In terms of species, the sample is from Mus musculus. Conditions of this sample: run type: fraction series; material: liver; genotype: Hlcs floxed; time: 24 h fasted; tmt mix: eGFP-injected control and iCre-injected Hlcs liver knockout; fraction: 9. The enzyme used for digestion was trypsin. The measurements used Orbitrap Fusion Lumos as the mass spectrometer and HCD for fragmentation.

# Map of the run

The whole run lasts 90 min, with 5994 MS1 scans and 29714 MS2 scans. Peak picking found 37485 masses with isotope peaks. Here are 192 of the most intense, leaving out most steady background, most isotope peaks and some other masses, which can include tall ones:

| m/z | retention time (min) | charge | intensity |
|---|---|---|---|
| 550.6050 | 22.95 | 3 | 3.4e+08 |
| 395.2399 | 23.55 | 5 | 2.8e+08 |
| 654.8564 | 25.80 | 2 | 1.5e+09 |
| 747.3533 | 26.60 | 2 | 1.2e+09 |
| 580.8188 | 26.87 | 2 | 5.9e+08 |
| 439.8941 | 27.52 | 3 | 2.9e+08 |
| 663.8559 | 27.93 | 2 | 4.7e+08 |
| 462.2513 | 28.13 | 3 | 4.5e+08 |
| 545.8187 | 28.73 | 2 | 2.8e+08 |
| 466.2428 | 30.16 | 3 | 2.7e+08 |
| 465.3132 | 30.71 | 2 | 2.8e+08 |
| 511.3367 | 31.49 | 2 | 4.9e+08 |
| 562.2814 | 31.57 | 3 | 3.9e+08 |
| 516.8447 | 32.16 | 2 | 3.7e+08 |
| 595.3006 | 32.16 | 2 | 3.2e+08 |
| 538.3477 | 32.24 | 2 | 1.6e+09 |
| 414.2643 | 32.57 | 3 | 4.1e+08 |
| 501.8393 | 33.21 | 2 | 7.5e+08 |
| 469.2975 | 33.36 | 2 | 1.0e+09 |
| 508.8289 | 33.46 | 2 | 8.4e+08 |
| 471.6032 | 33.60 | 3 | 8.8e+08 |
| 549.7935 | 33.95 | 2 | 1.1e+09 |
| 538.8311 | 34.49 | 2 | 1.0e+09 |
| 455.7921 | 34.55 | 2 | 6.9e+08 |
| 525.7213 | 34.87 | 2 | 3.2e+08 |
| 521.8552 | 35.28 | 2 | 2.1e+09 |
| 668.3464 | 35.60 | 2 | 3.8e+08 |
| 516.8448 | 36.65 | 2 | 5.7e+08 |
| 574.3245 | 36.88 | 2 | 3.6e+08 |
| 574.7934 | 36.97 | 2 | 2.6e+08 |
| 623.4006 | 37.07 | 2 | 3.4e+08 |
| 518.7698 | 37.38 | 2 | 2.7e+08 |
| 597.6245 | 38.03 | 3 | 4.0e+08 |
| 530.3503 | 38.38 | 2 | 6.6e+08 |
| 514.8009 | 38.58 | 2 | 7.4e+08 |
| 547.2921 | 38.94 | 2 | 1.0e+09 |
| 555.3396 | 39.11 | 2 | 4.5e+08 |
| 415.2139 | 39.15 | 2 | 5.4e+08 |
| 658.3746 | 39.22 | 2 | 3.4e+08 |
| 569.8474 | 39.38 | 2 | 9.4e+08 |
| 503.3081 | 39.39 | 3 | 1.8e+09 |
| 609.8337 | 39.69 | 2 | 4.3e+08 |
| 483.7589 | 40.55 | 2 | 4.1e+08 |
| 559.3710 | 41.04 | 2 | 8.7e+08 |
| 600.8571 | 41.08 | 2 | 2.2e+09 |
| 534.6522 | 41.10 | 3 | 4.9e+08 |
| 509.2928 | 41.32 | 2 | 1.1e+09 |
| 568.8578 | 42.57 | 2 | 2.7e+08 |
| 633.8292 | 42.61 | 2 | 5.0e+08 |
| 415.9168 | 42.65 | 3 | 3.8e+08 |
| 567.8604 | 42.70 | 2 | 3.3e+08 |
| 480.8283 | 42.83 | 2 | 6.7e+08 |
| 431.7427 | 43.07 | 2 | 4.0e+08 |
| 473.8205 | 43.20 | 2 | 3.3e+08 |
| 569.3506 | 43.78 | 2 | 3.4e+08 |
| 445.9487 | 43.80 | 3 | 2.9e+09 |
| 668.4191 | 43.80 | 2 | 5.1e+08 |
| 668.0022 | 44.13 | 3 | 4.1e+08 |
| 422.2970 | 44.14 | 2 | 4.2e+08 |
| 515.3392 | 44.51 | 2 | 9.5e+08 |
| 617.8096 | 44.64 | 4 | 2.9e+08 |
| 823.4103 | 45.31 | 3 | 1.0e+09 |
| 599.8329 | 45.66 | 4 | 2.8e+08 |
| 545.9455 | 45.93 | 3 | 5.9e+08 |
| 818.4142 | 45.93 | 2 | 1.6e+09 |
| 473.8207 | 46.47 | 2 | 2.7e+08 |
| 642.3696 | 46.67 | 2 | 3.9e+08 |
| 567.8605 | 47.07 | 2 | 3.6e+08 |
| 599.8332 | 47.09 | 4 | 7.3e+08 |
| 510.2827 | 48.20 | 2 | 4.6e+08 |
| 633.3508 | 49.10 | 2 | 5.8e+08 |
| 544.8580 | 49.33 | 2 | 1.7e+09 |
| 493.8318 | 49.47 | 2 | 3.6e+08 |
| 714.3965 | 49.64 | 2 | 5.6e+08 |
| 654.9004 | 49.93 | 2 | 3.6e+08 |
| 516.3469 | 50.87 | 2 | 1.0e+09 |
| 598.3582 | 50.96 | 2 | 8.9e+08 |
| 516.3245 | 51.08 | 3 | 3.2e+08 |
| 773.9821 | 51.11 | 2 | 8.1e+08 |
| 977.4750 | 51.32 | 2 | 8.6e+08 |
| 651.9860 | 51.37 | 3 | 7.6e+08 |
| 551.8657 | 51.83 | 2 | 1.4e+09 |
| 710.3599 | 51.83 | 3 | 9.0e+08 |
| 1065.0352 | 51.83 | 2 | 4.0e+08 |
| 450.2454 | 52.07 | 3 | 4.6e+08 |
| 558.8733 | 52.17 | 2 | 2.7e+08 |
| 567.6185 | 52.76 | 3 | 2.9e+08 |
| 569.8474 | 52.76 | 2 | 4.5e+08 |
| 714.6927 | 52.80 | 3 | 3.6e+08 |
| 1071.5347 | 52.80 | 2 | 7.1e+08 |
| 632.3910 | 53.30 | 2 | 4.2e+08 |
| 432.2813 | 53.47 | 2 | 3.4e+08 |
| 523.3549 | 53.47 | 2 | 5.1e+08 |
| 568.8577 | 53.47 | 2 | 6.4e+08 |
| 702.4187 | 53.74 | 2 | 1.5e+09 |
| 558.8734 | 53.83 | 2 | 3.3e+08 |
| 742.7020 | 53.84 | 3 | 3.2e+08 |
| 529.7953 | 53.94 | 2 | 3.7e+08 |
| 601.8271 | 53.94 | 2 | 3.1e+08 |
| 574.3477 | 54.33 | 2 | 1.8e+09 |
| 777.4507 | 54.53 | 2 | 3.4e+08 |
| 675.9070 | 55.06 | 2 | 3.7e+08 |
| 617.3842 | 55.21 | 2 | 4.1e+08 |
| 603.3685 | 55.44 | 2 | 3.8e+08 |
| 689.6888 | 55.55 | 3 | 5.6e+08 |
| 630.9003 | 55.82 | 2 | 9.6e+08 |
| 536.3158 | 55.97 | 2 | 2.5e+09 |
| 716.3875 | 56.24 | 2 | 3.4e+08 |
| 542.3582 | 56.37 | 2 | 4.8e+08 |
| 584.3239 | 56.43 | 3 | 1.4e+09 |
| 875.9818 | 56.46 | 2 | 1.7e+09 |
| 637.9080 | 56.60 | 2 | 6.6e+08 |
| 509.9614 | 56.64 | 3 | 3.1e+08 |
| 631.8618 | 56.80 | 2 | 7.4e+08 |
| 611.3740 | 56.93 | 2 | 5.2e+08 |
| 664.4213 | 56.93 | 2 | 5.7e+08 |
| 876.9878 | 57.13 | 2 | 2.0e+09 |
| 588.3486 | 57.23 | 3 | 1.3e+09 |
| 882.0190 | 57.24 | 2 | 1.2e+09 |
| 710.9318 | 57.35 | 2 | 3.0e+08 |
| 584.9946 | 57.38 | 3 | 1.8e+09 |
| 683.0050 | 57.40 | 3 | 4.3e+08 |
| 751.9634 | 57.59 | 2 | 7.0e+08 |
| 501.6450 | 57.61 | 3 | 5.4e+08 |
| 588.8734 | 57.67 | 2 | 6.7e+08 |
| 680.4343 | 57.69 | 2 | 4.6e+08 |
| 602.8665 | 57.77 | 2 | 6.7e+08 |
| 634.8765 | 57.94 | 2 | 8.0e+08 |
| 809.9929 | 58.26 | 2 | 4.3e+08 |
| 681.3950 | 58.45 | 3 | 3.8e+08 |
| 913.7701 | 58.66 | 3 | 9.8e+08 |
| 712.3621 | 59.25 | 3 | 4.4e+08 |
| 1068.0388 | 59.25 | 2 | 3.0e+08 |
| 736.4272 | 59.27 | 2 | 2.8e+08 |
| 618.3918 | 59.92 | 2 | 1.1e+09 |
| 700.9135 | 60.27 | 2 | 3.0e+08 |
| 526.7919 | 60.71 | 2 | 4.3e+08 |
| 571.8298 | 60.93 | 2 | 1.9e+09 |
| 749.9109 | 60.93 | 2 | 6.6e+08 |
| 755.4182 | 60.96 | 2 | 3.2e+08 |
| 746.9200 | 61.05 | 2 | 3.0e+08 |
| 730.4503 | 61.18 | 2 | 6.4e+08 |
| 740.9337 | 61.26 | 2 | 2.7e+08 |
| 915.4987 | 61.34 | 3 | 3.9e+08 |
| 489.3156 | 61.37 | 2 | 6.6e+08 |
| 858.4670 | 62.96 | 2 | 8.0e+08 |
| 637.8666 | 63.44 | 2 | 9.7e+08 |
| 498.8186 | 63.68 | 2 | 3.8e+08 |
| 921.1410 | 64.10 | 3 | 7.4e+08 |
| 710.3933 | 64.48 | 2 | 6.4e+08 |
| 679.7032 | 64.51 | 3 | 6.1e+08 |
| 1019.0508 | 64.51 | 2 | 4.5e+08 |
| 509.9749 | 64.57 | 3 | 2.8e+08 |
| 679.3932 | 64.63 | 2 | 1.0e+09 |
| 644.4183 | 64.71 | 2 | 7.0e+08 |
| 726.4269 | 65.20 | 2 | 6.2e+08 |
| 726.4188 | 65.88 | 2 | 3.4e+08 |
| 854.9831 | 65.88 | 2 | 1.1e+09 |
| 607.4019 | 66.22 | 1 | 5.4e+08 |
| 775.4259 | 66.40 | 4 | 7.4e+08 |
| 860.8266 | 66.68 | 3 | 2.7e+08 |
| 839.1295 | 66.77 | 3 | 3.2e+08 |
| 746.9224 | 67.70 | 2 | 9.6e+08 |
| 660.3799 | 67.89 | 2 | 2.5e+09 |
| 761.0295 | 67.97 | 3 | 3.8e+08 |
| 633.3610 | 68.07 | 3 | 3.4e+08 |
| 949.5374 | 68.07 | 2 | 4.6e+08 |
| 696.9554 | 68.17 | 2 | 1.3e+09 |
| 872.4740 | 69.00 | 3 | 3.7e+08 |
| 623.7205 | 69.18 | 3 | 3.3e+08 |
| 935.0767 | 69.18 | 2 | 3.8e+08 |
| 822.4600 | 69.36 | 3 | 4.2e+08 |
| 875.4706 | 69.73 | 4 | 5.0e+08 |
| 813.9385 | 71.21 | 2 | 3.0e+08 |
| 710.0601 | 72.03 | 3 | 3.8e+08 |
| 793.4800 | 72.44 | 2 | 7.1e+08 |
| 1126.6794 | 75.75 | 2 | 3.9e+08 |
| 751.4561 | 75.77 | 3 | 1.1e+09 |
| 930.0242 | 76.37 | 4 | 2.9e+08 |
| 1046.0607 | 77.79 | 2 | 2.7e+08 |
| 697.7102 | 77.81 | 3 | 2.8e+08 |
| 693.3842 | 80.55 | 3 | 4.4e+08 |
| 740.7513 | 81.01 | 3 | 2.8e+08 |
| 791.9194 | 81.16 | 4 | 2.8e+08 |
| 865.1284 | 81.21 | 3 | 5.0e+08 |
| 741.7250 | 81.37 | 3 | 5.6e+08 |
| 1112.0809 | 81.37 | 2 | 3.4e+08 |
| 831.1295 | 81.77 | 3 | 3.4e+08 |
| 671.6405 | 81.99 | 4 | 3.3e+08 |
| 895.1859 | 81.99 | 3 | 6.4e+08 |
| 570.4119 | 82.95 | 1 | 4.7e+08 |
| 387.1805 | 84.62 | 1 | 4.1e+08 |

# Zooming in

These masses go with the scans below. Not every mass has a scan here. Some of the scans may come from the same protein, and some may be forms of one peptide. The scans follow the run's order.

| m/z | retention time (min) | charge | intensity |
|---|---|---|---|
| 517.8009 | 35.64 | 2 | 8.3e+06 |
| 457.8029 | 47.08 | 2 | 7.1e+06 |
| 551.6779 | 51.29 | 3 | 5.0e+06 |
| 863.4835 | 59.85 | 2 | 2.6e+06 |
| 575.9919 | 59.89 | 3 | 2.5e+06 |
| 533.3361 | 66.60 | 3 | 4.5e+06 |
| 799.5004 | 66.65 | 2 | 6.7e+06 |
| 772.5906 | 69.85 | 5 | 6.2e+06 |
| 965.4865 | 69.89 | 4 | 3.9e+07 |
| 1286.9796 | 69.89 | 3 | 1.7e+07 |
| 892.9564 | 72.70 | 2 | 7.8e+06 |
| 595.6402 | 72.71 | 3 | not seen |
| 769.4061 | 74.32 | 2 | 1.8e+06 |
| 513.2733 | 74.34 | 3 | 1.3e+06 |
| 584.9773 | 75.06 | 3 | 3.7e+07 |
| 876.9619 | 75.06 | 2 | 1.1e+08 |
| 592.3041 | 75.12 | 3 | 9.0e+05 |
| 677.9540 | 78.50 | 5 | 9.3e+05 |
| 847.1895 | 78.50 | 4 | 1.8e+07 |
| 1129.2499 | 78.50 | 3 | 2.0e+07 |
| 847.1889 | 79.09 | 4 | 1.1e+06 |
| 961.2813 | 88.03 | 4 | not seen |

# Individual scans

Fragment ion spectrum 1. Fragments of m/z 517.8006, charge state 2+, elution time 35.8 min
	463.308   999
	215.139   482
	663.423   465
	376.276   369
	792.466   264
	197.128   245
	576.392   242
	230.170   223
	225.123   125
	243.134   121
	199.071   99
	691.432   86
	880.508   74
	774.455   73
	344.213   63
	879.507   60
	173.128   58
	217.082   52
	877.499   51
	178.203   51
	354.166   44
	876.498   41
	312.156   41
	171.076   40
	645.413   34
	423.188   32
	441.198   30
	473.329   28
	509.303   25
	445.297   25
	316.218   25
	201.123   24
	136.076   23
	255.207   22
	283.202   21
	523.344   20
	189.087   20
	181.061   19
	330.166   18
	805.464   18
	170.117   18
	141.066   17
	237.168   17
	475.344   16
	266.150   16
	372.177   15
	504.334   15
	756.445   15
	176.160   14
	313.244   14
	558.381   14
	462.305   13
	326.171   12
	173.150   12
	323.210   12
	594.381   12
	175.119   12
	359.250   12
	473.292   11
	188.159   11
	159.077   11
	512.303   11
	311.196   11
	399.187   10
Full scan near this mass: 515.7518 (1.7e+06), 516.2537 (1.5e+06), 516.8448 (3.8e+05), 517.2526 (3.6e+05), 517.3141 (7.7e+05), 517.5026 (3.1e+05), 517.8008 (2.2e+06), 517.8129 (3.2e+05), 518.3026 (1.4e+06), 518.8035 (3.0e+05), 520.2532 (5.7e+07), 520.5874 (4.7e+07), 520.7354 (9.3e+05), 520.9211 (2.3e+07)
Likeliest peptide: ELESLSK[+229.1629]
P(correct): 0.99
From: Ubiquitin/ISG15-conjugating enzyme E2 L6 (Ube2l6, Q9QZU9)
Marked peaks: 173.128: SL-CO internal | 189.087: ES-CO internal | 199.071: ES-H2O internal | 201.123: SL internal | 215.139: a2 | 217.082: ES internal | 225.123: b2-H2O | 230.170: whole tag | 243.134: b2 | 312.156: LES-H2O internal | 323.210: y4-H2O^2+ | 330.166: LES internal | 354.166: b3-H2O | 359.250: y1-NH3 | 372.177: b3 | 376.276: y1 | 441.198: b4-H2O | 445.297: y2-H2O | 463.308: y2 | 558.381: y3-H2O | 576.392: y3 | 645.413: y4-H2O | 663.423: y4 | 774.455: y5-H2O | 792.466: y5

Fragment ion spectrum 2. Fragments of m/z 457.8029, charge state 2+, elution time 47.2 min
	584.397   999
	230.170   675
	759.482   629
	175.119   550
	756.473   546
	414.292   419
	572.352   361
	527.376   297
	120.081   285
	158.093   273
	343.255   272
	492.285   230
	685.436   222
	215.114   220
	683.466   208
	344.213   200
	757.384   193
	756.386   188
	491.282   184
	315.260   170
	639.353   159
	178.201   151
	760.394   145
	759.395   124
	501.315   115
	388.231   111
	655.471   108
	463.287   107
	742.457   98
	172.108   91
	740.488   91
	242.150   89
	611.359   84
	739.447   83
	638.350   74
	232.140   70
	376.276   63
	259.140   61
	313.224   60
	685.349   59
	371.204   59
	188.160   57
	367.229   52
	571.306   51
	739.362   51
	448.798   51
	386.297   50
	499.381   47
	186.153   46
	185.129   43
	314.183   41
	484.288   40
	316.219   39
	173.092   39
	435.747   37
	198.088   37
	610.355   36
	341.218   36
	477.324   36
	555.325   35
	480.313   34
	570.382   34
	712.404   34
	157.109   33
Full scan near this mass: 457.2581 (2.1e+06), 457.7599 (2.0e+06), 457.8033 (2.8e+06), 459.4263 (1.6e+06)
Likeliest peptide: [+229.1629]-LALGVGR
P(correct): 0.99
From: NIF3-like protein 1 (Nif3l1, Q9EQ80) (or a close relative)
Marked peaks: 157.109: y1-H2O | 158.093: y1-NH3 | 175.119: y1 | 185.129: AL internal | 215.114: y2-NH3 | 230.170: whole tag | 232.140: y2 | 242.150: ALG internal | 314.183: y3-NH3 | 315.260: a1 | 341.218: ALGV internal | 343.255: b1 | 371.204: y4-NH3 | 386.297: a2 | 388.231: y4 | 414.292: b2 | 448.798: precursor-H2O^2+ | 484.288: y5-NH3 | 499.381: a3 | 501.315: y5 | 527.376: b3 | 555.325: y6-NH3 | 572.352: y6 | 584.397: b4 | 655.471: a5 | 683.466: b5 | 740.488: b6

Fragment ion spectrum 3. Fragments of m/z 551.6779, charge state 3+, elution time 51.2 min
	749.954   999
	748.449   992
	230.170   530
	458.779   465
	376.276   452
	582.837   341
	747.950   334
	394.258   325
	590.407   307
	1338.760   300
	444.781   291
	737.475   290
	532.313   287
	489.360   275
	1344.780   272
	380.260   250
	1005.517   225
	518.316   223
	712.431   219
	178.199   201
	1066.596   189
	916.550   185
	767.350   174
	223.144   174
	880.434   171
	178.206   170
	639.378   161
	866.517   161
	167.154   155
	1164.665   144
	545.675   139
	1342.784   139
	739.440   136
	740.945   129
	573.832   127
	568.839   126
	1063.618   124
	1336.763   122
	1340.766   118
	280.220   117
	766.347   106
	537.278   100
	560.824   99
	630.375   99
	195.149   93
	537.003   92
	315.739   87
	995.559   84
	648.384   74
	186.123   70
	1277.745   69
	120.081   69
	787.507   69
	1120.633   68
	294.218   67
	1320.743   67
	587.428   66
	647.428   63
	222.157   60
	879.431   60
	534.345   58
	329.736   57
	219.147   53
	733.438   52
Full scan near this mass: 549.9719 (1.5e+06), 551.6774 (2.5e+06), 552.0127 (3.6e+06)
Likeliest peptide: [+229.1629]-K[+229.1629]AEEFTLK[+229.1629]
P(correct): 0.99
From: Ubiquitin/ISG15-conjugating enzyme E2 L6 (Ube2l6, Q9QZU9)
Marked peaks: 120.081: F immonium | 230.170: whole tag | 294.218: b1^2+ | 329.736: b2^2+ | 376.276: y1 | 394.258: b3^2+ | 458.779: b4^2+ | 489.360: y2 | 532.313: b5^2+ | 545.675: precursor-H2O^3+ | 573.832: b6-H2O^2+ | 582.837: b6^2+ | 587.428: b1 | 590.407: y3 | 630.375: b7-H2O^2+ | 639.378: b7^2+ | 737.475: y4 | 787.507: b3 | 866.517: y5 | 916.550: b4 | 995.559: y6 | 1063.618: b5 | 1066.596: y7 | 1164.665: b6 | 1277.745: b7

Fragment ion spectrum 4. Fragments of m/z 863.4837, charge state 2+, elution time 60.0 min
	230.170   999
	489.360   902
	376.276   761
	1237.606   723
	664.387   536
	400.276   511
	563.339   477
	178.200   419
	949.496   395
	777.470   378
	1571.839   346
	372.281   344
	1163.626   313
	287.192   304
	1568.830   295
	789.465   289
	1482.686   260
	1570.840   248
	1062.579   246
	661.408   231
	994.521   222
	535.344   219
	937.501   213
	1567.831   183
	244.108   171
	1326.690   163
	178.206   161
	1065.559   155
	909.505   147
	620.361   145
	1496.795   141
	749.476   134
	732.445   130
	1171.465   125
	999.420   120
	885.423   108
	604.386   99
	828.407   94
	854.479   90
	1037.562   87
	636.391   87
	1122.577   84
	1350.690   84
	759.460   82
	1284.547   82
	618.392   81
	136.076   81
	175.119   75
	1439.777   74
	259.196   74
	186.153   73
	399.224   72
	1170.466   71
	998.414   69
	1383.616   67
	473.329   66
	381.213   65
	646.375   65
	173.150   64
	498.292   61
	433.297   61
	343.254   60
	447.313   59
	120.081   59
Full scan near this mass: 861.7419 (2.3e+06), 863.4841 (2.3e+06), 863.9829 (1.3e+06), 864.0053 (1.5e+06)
Likeliest peptide: [+229.1629]-GLYTLC[+57.0215]GAGDIK[+229.1629]
P(correct): 0.99
From: Homogentisate 1,2-dioxygenase (Hgd, O09173)
Marked peaks: 136.076: Y immonium | 230.170: whole tag | 259.196: a1 | 287.192: b1 | 372.281: a2 | 376.276: y1 | 400.276: b2 | 489.360: y2 | 535.344: a3 | 563.339: b3 | 604.386: y3 | 636.391: a4 | 646.375: b4-H2O | 661.408: y4 | 664.387: b4 | 732.445: y5 | 749.476: a5 | 759.460: b5-H2O | 777.470: b5 | 789.465: y6 | 854.479: precursor-H2O^2+ | 909.505: a6 | 937.501: b6 | 949.496: y7 | 994.521: b7 | 1037.562: a8 | 1062.579: y8 | 1065.559: b8 | 1122.577: b9 | 1163.626: y9 | 1237.606: b10 | 1326.690: y10 | 1350.690: b11 | 1439.777: y11

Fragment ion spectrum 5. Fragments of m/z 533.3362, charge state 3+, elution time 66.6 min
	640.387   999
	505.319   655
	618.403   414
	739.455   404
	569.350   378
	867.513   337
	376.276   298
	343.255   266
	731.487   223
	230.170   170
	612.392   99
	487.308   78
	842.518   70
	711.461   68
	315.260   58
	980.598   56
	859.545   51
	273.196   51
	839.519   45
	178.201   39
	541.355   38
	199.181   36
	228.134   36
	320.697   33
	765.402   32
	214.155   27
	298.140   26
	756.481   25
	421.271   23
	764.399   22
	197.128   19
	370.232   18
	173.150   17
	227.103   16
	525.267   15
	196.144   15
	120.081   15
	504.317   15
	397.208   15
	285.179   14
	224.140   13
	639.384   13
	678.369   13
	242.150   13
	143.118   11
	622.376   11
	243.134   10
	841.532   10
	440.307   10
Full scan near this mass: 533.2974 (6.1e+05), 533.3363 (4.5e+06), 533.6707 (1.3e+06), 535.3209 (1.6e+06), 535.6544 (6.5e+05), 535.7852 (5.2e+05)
Likeliest peptide: [+229.1629]-LPEAVQLIEK[+229.1629]
P(correct): 0.99
From: Gamma-soluble NSF attachment protein (Napg, Q9CWZ7)
Marked peaks: 214.155: QL-CO internal | 227.103: PE internal | 228.134: VQ internal | 230.170: whole tag | 242.150: QL internal | 243.134: IE internal | 298.140: PEA internal | 315.260: a1 | 343.255: b1 | 376.276: y1 | 397.208: PEAV internal | 421.271: y5-H2O^2+ | 440.307: b2 | 487.308: y2-H2O | 505.319: y2 | 525.267: PEAVQ internal | 541.355: a3 | 569.350: b3 | 612.392: a4 | 618.403: y3 | 622.376: b4-H2O | 640.387: b4 | 711.461: a5 | 731.487: y4 | 739.455: b5 | 839.519: a6 | 841.532: y5-H2O | 842.518: y5-NH3 | 859.545: y5 | 867.513: b6 | 980.598: b7

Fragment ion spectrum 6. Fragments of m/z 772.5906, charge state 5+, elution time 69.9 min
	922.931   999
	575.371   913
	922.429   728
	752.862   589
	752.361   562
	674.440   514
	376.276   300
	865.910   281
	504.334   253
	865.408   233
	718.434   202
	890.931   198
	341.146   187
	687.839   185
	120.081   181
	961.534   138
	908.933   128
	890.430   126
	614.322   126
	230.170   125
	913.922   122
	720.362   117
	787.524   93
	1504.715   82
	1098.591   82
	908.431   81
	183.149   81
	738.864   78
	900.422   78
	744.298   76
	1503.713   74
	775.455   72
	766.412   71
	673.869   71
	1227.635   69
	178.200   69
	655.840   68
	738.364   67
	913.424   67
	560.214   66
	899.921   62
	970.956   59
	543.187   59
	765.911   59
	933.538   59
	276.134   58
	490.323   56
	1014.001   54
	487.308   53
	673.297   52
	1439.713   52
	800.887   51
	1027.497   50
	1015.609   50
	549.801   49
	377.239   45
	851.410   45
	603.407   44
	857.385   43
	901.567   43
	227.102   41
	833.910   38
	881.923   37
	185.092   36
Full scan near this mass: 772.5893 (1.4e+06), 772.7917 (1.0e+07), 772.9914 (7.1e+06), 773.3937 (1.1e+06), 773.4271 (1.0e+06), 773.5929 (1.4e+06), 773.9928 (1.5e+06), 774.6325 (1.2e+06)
Likeliest peptide: [+229.1629]-FILDGWHEM[+15.9949]EPENPLFQPSPSM[+15.9949]NNLVAQK[+229.1629]
P(correct): 0.99
From: Hydroxyacyl-coenzyme A dehydrogenase, mitochondrial (Hadh, Q61425)
Marked peaks: 120.081: F immonium | 185.092: PS internal | 227.102: EP internal | 230.170: whole tag | 276.134: FQ internal | 341.146: PEN internal | 376.276: y1 | 377.239: b1 | 487.308: y2-NH3 | 490.323: b2 | 504.334: y2 | 543.187: HEM[+15.9949]E internal | 549.801: b7^2+ | 560.214: PSM[+15.9949]NN internal | 575.371: y3 | 603.407: b3 | 614.322: b8^2+ | 673.297: PSM[+15.9949]NNL internal | 673.869: y10^2+ | 674.440: y4 | 687.839: b9^2+ | 718.434: b4 | 752.361: b10^2+ | 752.862: b10^2+ 13C | 765.911: y12^2+ | 766.412: y12^2+ 13C | 775.455: b5 | 787.524: y5 | 800.887: b11^2+ | 865.408: b12^2+ | 865.910: b12^2+ 13C | 901.567: y6 | 913.424: b13-H2O^2+ | 913.922: b13-NH3^2+ | 922.429: b13^2+ | 922.931: b13^2+ 13C | 933.538: a6 | 961.534: b6 | 970.956: b14^2+ | 1015.609: y7 | 1027.497: b15^2+ | 1098.591: b7 | 1227.635: b8 | 1439.713: b10-CH4SO | 1503.713: b10 | 1504.715: b10 13C

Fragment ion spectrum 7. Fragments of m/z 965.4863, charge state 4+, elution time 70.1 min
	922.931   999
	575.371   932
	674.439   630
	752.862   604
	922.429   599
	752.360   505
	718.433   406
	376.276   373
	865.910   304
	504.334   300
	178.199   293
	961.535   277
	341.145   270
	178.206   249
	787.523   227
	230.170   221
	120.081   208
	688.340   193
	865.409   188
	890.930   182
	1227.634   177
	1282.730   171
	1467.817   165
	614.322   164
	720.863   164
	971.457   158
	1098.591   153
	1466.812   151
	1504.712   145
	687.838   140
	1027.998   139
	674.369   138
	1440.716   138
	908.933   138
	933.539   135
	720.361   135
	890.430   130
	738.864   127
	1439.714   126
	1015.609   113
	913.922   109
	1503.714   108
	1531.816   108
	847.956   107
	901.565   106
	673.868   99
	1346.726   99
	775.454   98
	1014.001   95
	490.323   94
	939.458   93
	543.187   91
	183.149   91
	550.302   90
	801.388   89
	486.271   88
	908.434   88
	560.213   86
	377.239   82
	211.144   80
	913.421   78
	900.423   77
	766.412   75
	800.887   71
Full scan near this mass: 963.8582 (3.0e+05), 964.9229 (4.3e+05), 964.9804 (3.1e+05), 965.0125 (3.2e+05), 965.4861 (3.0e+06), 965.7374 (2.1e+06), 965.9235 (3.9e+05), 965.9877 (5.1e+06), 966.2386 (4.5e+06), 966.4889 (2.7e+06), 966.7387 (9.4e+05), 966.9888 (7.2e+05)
Same neutral mass as scan 6, in a different charge state and at about the same time. The peaks in common include that scan's y1, y2, y3, y4, y5, y6, y7 and y10^2+.
Likeliest peptide: [+229.1629]-FILDGWHEM[+15.9949]EPENPLFQPSPSM[+15.9949]NNLVAQK[+229.1629]
P(correct): 0.99
From: Hydroxyacyl-coenzyme A dehydrogenase, mitochondrial (Hadh, Q61425)
Marked peaks: 120.081: F immonium | 183.149: PL-CO internal | 211.144: PL internal | 230.170: whole tag | 341.145: PEN internal | 376.276: y1 | 377.239: b1 | 486.271: PLFQ internal | 490.323: b2 | 504.334: y2 | 543.187: HEM[+15.9949]E internal | 560.213: PSM[+15.9949]NN internal | 575.371: y3 | 614.322: b8^2+ | 673.868: y10^2+ | 674.369: y10^2+ 13C | 674.439: y4 | 687.838: b9^2+ | 688.340: b9^2+ 13C | 718.433: b4 | 752.360: b10^2+ | 752.862: b10^2+ 13C | 775.454: b5 | 787.523: y5 | 800.887: b11^2+ | 801.388: b11^2+ 13C | 865.409: b12^2+ | 865.910: b12^2+ 13C | 901.565: y6 | 913.421: b13-H2O^2+ | 913.922: b13-NH3^2+ | 922.429: b13^2+ | 922.931: b13^2+ 13C | 933.539: a6 | 961.535: b6 | 1015.609: y7 | 1098.591: b7 | 1227.634: b8 | 1282.730: y10-CH4SO | 1346.726: y10 | 1439.714: b10-CH4SO | 1440.716: b10-CH4SO 13C | 1466.812: y12-CH4SO | 1467.817: y12-CH4SO 13C | 1503.714: b10 | 1504.712: b10 13C

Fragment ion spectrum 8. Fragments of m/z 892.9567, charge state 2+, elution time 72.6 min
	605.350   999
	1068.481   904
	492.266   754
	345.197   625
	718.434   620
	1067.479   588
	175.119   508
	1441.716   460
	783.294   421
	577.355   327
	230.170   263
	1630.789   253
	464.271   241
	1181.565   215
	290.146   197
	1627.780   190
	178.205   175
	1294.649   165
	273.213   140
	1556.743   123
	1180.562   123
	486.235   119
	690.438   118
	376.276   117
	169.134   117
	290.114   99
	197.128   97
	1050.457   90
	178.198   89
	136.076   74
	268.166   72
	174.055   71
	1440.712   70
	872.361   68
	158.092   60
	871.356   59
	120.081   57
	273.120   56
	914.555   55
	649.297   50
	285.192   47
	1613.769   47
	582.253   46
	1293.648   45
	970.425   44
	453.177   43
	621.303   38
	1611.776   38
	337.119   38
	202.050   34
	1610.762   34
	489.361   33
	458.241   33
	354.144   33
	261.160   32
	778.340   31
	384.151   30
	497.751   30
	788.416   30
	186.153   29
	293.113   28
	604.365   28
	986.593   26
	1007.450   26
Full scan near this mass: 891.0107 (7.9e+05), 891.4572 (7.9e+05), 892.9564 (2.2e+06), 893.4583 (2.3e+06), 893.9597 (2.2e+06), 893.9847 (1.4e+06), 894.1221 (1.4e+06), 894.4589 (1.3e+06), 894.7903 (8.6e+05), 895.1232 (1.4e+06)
Likeliest peptide: [+229.1629]-DFLIPVAW[+31.9898]YEDR
P(correct): 0.90
From: Homogentisate 1,2-dioxygenase (Hgd, O09173)
Marked peaks: 120.081: F immonium | 136.076: Y immonium | 158.092: y1-NH3 | 169.134: PV-CO internal | 175.119: y1 | 197.128: PV internal | 230.170: whole tag | 261.160: FL internal | 268.166: PVA internal | 273.120: y2-NH3 | 290.114: AW[+31.9898] internal | 290.146: y2 | 293.113: YE internal | 345.197: b1 | 453.177: AW[+31.9898]Y internal | 464.271: a2 | 486.235: PVAW[+31.9898] internal | 492.266: b2 | 577.355: a3 | 582.253: y4 | 605.350: b3 | 649.297: PVAW[+31.9898]Y internal | 690.438: a4 | 718.434: b4 | 778.340: PVAW[+31.9898]YE internal | 783.294: y5-NH3 | 871.356: y6 | 914.555: b6 | 970.425: y7 | 1050.457: y8-NH3 | 1067.479: y8 | 1180.562: y9 | 1293.648: y10 | 1440.712: y11

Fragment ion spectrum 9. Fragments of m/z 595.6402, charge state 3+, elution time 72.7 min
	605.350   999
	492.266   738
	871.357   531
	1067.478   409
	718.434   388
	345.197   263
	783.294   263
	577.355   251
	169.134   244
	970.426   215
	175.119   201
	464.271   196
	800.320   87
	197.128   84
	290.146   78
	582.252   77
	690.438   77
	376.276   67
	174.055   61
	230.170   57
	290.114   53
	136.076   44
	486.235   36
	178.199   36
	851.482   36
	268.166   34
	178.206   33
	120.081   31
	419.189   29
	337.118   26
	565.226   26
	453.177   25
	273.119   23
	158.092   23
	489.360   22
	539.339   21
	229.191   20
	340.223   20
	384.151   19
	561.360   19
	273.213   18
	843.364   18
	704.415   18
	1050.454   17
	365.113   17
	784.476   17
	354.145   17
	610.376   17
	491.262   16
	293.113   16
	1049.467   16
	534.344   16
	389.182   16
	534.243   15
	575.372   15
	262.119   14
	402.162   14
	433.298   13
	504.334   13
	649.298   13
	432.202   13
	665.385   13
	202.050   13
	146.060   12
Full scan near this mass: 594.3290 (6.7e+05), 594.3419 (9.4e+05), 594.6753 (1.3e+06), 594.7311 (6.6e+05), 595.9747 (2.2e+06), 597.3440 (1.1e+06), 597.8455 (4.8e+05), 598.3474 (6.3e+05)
The same neutral mass as scan 8, at another charge and at about the same time. The peaks in common include that scan's b3, b4, y1, y2, y4, y6, y7 and y8.
Likeliest peptide: [+229.1629]-DFLIPVAW[+31.9898]YEDR
P(correct): 0.90
From: Homogentisate 1,2-dioxygenase (Hgd, O09173)
Marked peaks: 120.081: F immonium | 136.076: Y immonium | 158.092: y1-NH3 | 169.134: PV-CO internal | 175.119: y1 | 197.128: PV internal | 230.170: whole tag | 262.119: AW[+31.9898]-CO internal | 268.166: PVA internal | 273.119: y2-NH3 | 290.114: AW[+31.9898] internal | 290.146: y2 | 293.113: YE internal | 345.197: b1 | 389.182: VAW[+31.9898] internal | 402.162: y3-NH3 | 419.189: y3 | 453.177: AW[+31.9898]Y internal | 464.271: a2 | 486.235: PVAW[+31.9898] internal | 492.266: b2 | 534.243: y8^2+ | 565.226: y4-NH3 | 577.355: a3 | 582.252: y4 | 605.350: b3 | 649.298: PVAW[+31.9898]Y internal | 690.438: a4 | 718.434: b4 | 783.294: y5-NH3 | 800.320: y5 | 871.357: y6 | 970.426: y7 | 1049.467: y8-H2O | 1050.454: y8-NH3 | 1067.478: y8

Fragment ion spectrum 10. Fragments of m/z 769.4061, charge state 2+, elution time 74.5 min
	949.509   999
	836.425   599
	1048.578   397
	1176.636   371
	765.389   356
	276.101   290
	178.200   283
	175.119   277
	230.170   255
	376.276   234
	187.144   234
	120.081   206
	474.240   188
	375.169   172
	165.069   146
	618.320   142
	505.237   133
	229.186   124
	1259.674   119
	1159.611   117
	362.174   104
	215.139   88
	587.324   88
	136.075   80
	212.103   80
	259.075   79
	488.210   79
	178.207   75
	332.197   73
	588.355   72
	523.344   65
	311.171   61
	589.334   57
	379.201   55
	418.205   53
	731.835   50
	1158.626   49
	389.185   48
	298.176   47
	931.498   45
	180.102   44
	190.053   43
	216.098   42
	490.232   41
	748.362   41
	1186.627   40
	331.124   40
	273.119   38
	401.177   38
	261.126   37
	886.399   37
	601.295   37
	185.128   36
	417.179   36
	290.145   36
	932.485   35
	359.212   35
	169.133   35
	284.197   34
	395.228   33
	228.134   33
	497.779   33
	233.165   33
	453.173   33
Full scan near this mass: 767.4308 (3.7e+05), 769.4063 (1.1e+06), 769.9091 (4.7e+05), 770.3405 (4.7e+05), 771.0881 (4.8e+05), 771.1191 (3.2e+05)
Likeliest peptide: TLM[+15.9949]QVLAFLSQDR
P(correct): 0.99
From: NIF3-like protein 1 (Nif3l1, Q9EQ80)
Marked peaks: 120.081: F immonium | 175.119: y1 | 185.128: LA internal | 187.144: a2 | 215.139: b2 | 216.098: SQ internal | 228.134: QV internal | 261.126: LM[+15.9949] internal | 273.119: y2-NH3 | 276.101: M[+15.9949]Q internal | 284.197: VLA internal | 290.145: y2 | 298.176: b3-CH4SO | 331.124: SQD internal | 332.197: LAF internal | 362.174: b3 | 375.169: M[+15.9949]QV internal | 389.185: LM[+15.9949]Q internal | 401.177: y3-NH3 | 418.205: y3 | 488.210: y4-NH3 | 490.232: b4 | 505.237: y4 | 601.295: y5-NH3 | 618.320: y5 | 748.362: y6-NH3 | 765.389: y6 | 836.425: y7 | 931.498: y8-H2O | 932.485: y8-NH3 | 949.509: y8 | 1048.578: y9 | 1158.626: y10-H2O | 1159.611: y10-NH3 | 1176.636: y10 | 1259.674: y11-CH4SO

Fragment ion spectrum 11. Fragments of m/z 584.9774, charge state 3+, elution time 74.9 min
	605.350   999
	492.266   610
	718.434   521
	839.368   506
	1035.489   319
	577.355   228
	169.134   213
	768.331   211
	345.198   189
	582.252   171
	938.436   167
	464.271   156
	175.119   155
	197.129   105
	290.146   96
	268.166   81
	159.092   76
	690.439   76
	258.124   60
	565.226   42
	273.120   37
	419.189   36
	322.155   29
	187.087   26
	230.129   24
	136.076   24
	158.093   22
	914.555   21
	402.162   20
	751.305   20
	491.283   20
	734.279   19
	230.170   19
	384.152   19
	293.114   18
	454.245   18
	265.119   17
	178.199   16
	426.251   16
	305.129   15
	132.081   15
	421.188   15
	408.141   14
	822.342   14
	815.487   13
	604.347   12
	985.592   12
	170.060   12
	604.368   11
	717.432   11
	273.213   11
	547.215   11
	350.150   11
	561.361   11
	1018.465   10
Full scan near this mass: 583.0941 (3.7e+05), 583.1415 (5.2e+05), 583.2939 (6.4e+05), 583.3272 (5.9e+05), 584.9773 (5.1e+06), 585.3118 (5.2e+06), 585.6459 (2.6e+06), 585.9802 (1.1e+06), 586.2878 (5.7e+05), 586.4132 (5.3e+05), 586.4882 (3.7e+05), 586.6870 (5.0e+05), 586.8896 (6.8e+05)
Against scan 9, the neutral mass is about 31.99 Da lighter. The peaks in common include that scan's b1, b2, b3, b4, y1, y2, y3 and y4. Shifted by that mass: scan 9's y5 to 768.331, y6 to 839.368, y7 to 938.436, y8 to 1035.489.
Likeliest peptide: [+229.1629]-DFLIPVAWYEDR
P(correct): 0.99
From: Homogentisate 1,2-dioxygenase (Hgd, O09173)
Marked peaks: 136.076: Y immonium | 158.093: y1-NH3 | 159.092: W immonium | 169.134: PV-CO internal | 175.119: y1 | 197.129: PV internal | 230.129: AW-CO internal | 230.170: whole tag | 258.124: AW internal | 265.119: YE-CO internal | 268.166: PVA internal | 273.120: y2-NH3 | 290.146: y2 | 293.114: YE internal | 322.155: WY-CO internal | 345.198: b1 | 350.150: WY internal | 402.162: y3-NH3 | 408.141: YED internal | 419.189: y3 | 421.188: AWY internal | 454.245: PVAW internal | 464.271: a2 | 492.266: b2 | 565.226: y4-NH3 | 577.355: a3 | 582.252: y4 | 605.350: b3 | 690.439: a4 | 718.434: b4 | 751.305: y5-NH3 | 768.331: y5 | 815.487: b5 | 822.342: y6-NH3 | 839.368: y6 | 914.555: b6 | 938.436: y7 | 985.592: b7 | 1018.465: y8-NH3 | 1035.489: y8

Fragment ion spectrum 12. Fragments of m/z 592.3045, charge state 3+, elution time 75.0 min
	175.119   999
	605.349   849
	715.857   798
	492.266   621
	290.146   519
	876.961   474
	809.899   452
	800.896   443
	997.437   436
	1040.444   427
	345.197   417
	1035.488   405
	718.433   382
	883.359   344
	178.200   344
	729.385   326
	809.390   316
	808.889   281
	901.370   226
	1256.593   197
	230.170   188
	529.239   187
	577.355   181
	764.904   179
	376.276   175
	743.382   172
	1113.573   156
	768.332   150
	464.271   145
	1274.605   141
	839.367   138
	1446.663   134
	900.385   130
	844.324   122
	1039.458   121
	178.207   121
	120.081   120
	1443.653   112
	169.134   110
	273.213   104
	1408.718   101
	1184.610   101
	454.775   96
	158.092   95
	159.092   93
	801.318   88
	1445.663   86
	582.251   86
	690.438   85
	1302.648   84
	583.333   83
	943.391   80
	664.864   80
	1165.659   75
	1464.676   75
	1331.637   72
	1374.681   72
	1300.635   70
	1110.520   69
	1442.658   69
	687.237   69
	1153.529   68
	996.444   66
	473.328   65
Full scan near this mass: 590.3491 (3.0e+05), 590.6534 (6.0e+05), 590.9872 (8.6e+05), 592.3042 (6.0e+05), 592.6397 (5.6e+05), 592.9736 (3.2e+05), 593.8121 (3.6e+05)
Likeliest peptide: unknown

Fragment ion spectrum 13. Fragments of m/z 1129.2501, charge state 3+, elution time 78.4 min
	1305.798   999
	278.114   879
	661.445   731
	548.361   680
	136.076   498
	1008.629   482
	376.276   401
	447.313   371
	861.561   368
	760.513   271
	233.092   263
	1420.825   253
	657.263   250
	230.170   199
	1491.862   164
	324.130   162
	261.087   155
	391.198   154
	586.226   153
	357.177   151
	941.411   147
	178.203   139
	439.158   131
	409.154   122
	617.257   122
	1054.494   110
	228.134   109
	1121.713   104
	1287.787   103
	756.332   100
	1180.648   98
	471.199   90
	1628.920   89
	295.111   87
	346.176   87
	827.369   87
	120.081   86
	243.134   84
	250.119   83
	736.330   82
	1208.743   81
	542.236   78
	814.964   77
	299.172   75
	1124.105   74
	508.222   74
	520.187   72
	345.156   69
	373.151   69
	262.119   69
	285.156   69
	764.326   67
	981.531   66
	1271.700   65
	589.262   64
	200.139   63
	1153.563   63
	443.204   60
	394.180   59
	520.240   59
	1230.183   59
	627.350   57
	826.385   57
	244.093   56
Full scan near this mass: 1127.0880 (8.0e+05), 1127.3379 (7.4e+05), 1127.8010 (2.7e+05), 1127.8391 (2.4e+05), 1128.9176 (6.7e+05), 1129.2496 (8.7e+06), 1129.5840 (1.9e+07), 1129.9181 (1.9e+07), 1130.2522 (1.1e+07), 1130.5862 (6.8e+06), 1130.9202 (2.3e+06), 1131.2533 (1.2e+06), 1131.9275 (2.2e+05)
Likeliest peptide: YNLENFM[+15.9949]VINAVAFDHADPSIFTVLTAK[+229.1629]
P(correct): 0.99
From: Homogentisate 1,2-dioxygenase (Hgd, O09173)
Marked peaks: 120.081: F immonium | 136.076: Y immonium | 200.139: NL-CO internal | 228.134: NL internal | 230.170: whole tag | 243.134: LE internal | 244.093: EN internal | 250.119: a2 | 261.087: b2-NH3 | 262.119: NF internal | 278.114: b2 | 285.156: NAV internal | 295.111: FM[+15.9949] internal | 299.172: INA internal | 324.130: DHA internal | 357.177: NLE internal | 376.276: y1 | 391.198: b3 | 394.180: FM[+15.9949]V internal | 409.154: NFM[+15.9949] internal | 439.158: DHAD internal | 447.313: y2 | 471.199: AFDH internal | 508.222: NFM[+15.9949]V internal | 520.240: b4 | 548.361: y3 | 617.257: b5-NH3 | 661.445: y4 | 760.513: y5 | 764.326: b6-NH3 | 814.964: y13^2+ | 861.561: y6 | 981.531: y16^2+ | 1008.629: y7 | 1121.713: y8 | 1208.743: y9 | 1287.787: y10-H2O | 1305.798: y10 | 1420.825: y11 | 1491.862: y12 | 1628.920: y13

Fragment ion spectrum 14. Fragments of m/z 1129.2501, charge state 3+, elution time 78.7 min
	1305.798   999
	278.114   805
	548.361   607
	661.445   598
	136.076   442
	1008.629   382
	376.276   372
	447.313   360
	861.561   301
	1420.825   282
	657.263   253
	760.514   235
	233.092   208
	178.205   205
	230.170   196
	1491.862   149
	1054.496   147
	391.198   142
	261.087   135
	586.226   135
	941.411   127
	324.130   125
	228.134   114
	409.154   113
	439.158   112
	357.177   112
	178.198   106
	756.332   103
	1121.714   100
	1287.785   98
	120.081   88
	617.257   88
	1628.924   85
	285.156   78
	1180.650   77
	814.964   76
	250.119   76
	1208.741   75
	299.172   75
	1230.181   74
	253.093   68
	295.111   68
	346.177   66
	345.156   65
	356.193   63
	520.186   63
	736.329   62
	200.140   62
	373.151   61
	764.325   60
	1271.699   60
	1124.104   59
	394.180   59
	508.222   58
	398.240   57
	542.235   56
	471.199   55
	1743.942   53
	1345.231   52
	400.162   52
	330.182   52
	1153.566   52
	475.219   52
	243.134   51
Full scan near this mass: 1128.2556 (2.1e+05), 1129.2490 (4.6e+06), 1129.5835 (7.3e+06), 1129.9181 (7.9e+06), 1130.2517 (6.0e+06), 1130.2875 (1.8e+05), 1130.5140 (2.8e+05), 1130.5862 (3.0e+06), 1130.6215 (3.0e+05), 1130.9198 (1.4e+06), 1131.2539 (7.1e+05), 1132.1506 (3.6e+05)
Same precursor as scan 13 and at about the same time. Recurring here: that scan's y7, y8, y9, y10, y11, y12, y13 and y13^2+.
Likeliest peptide: YNLENFM[+15.9949]VINAVAFDHADPSIFTVLTAK[+229.1629]
P(correct): 0.99
From: Homogentisate 1,2-dioxygenase (Hgd, O09173)
Marked peaks: 120.081: F immonium | 136.076: Y immonium | 200.140: NL-CO internal | 228.134: NL internal | 230.170: whole tag | 243.134: LE internal | 250.119: a2 | 253.093: DH internal | 261.087: b2-NH3 | 278.114: b2 | 285.156: NAV internal | 295.111: FM[+15.9949] internal | 299.172: INA internal | 324.130: DHA internal | 356.193: NAVA internal | 357.177: NLE internal | 376.276: y1 | 391.198: b3 | 394.180: FM[+15.9949]V internal | 398.240: VINA internal | 400.162: FDH internal | 409.154: NFM[+15.9949] internal | 439.158: DHAD internal | 447.313: y2 | 471.199: AFDH internal | 508.222: NFM[+15.9949]V internal | 548.361: y3 | 617.257: b5-NH3 | 661.445: y4 | 760.514: y5 | 764.325: b6-NH3 | 814.964: y13^2+ | 861.561: y6 | 1008.629: y7 | 1121.714: y8 | 1208.741: y9 | 1287.785: y10-H2O | 1305.798: y10 | 1420.825: y11 | 1491.862: y12 | 1628.924: y13 | 1743.942: y14

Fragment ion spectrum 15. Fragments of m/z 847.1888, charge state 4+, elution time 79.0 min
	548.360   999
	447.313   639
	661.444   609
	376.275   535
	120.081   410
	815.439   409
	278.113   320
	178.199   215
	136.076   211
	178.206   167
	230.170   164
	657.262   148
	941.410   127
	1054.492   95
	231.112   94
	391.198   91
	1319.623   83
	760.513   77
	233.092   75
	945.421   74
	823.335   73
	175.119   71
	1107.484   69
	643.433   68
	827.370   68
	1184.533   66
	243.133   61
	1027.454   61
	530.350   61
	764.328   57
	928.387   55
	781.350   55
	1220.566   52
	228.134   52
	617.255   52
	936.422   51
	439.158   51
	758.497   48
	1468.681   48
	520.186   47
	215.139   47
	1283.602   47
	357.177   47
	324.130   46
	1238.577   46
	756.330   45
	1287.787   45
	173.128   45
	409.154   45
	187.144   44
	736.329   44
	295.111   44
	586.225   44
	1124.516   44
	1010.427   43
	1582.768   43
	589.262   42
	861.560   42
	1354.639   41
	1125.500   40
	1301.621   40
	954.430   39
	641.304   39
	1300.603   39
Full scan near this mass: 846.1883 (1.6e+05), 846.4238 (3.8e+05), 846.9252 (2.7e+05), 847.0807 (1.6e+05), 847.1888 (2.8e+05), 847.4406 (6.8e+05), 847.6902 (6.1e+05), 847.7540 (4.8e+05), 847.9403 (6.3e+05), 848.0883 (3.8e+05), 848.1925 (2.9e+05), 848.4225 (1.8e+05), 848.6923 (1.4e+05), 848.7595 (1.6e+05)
The same neutral mass as scan 13, in a different charge state. Recurring here: that scan's b2, b3, y1, y2, y3, y4, y5 and y6.
Likeliest peptide: YNLENFM[+15.9949]VINAVAFDHADPSIFTVLTAK[+229.1629]
P(correct): 0.90
From: Homogentisate 1,2-dioxygenase (Hgd, O09173)
Marked peaks: 120.081: F immonium | 136.076: Y immonium | 187.144: LT-CO internal | 215.139: LT internal | 228.134: NL internal | 230.170: whole tag | 243.133: LE internal | 278.113: b2 | 295.111: FM[+15.9949] internal | 324.130: DHA internal | 357.177: NLE internal | 376.275: y1 | 391.198: b3 | 409.154: NFM[+15.9949] internal | 439.158: DHAD internal | 447.313: y2 | 530.350: y3-H2O | 548.360: y3 | 617.255: b5-NH3 | 643.433: y4-H2O | 661.444: y4 | 760.513: y5 | 764.328: b6-NH3 | 781.350: b6 | 861.560: y6 | 928.387: b7 | 1010.427: b8-NH3 | 1027.454: b8 | 1287.787: y10-H2O | 1354.639: b24-NH3^2+

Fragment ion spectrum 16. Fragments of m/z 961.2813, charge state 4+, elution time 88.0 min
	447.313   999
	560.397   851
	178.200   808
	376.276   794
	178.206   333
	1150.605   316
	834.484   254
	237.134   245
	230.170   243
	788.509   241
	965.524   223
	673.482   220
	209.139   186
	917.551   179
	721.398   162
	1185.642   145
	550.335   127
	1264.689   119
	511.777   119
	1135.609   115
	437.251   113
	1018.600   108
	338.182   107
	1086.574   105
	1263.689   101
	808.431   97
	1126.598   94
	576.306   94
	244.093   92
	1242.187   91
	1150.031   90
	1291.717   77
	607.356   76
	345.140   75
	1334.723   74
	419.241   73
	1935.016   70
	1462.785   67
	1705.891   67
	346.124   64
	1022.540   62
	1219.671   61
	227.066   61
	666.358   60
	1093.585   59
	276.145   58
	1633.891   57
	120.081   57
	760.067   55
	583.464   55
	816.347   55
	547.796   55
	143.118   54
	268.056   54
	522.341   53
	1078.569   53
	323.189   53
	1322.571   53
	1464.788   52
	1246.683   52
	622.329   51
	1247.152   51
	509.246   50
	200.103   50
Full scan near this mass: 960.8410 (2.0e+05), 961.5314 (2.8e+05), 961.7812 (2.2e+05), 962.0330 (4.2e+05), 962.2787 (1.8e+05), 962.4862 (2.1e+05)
Likeliest peptide: HVTVIGGGLMGAGIAQVAAATGHTVVLVDQTEDILAK[+229.1629]
P(correct): 0.99
From: Hydroxyacyl-coenzyme A dehydrogenase, mitochondrial (Hadh, Q61425)
Marked peaks: 200.103: AQ internal | 209.139: a2 | 230.170: whole tag | 237.134: b2 | 244.093: DQ internal | 338.182: b3 | 345.140: DQT internal | 346.124: TED internal | 376.276: y1 | 419.241: b4-H2O | 437.251: b4 | 447.313: y2 | 511.777: b11^2+ | 522.341: a5 | 550.335: b5 | 560.397: y3 | 607.356: b6 | 673.482: y4 | 721.398: b8 | 788.509: y5 | 808.431: b18-NH3^2+ | 834.484: b9 | 917.551: y6 | 965.524: b10 | 1018.600: y7 | 1022.540: b11 | 1093.585: b12 | 1126.598: b25-H2O^2+ | 1135.609: b25^2+ | 1150.605: b13 | 1263.689: b14 | 1264.689: b14 13C | 1334.723: b15 | 1462.785: b16

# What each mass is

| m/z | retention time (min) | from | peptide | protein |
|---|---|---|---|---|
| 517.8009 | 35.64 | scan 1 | ELESLSK[+229.1629] | Ube2l6 |
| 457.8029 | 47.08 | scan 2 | [+229.1629]-LALGVGR | Nif3l1 (or a close relative) |
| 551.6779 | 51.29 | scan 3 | [+229.1629]-K[+229.1629]AEEFTLK[+229.1629] | Ube2l6 |
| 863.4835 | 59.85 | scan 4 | [+229.1629]-GLYTLC[+57.0215]GAGDIK[+229.1629] | Hgd |
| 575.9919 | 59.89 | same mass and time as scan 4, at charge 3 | [+229.1629]-GLYTLC[+57.0215]GAGDIK[+229.1629] | Hgd |
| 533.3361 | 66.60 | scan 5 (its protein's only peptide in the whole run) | [+229.1629]-LPEAVQLIEK[+229.1629] | Napg (rests on one peptide) |
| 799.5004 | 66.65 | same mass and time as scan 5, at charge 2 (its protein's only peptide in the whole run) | [+229.1629]-LPEAVQLIEK[+229.1629] | Napg (rests on one peptide) |
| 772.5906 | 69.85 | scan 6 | [+229.1629]-FILDGWHEM[+15.9949]EPENPLFQPSPSM[+15.9949]NNLVAQK[+229.1629] | Hadh |
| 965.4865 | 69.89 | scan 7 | [+229.1629]-FILDGWHEM[+15.9949]EPENPLFQPSPSM[+15.9949]NNLVAQK[+229.1629] | Hadh |
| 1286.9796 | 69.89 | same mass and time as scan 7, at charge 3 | [+229.1629]-FILDGWHEM[+15.9949]EPENPLFQPSPSM[+15.9949]NNLVAQK[+229.1629] | Hadh |
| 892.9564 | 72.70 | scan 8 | [+229.1629]-DFLIPVAW[+31.9898]YEDR | Hgd |
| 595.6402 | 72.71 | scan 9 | [+229.1629]-DFLIPVAW[+31.9898]YEDR | Hgd |
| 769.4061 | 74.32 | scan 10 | TLM[+15.9949]QVLAFLSQDR | Nif3l1 |
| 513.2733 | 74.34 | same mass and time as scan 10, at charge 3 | TLM[+15.9949]QVLAFLSQDR | Nif3l1 |
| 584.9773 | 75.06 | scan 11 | [+229.1629]-DFLIPVAWYEDR | Hgd |
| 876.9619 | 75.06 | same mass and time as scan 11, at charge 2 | [+229.1629]-DFLIPVAWYEDR | Hgd |
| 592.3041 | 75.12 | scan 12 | no label | - |
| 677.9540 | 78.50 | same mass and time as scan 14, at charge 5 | YNLENFM[+15.9949]VINAVAFDHADPSIFTVLTAK[+229.1629] | Hgd |
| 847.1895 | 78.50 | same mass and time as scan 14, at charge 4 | YNLENFM[+15.9949]VINAVAFDHADPSIFTVLTAK[+229.1629] | Hgd |
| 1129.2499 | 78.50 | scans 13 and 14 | YNLENFM[+15.9949]VINAVAFDHADPSIFTVLTAK[+229.1629] | Hgd |
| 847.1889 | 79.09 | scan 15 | YNLENFM[+15.9949]VINAVAFDHADPSIFTVLTAK[+229.1629] | Hgd |
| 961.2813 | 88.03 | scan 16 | HVTVIGGGLMGAGIAQVAAATGHTVVLVDQTEDILAK[+229.1629] | Hadh |

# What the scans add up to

- Scans 1 and 3: 2 peptides of Ubiquitin/ISG15-conjugating enzyme E2 L6 (Ube2l6, Q9QZU9). These scans cover residues 10-16 and 139-146 of its 153 residues.
- Scans 2 and 10: 2 peptides of NIF3-like protein 1 (Nif3l1, Q9EQ80). These scans cover residues 216-228 and 279-285 of its 376 residues. 1 of the peptides could also come from a close relative.
- Scans 4, 8, 9, 11, 13, 14 and 15: 3 peptides of Homogentisate 1,2-dioxygenase (Hgd, O09173). These scans cover residues 115-126, 226-237 and 277-304 of its 445 residues.
- Scans 6, 7 and 16: 2 peptides of Hydroxyacyl-coenzyme A dehydrogenase, mitochondrial (Hadh, Q61425). These scans cover residues 29-65 and 272-300 of its 314 residues.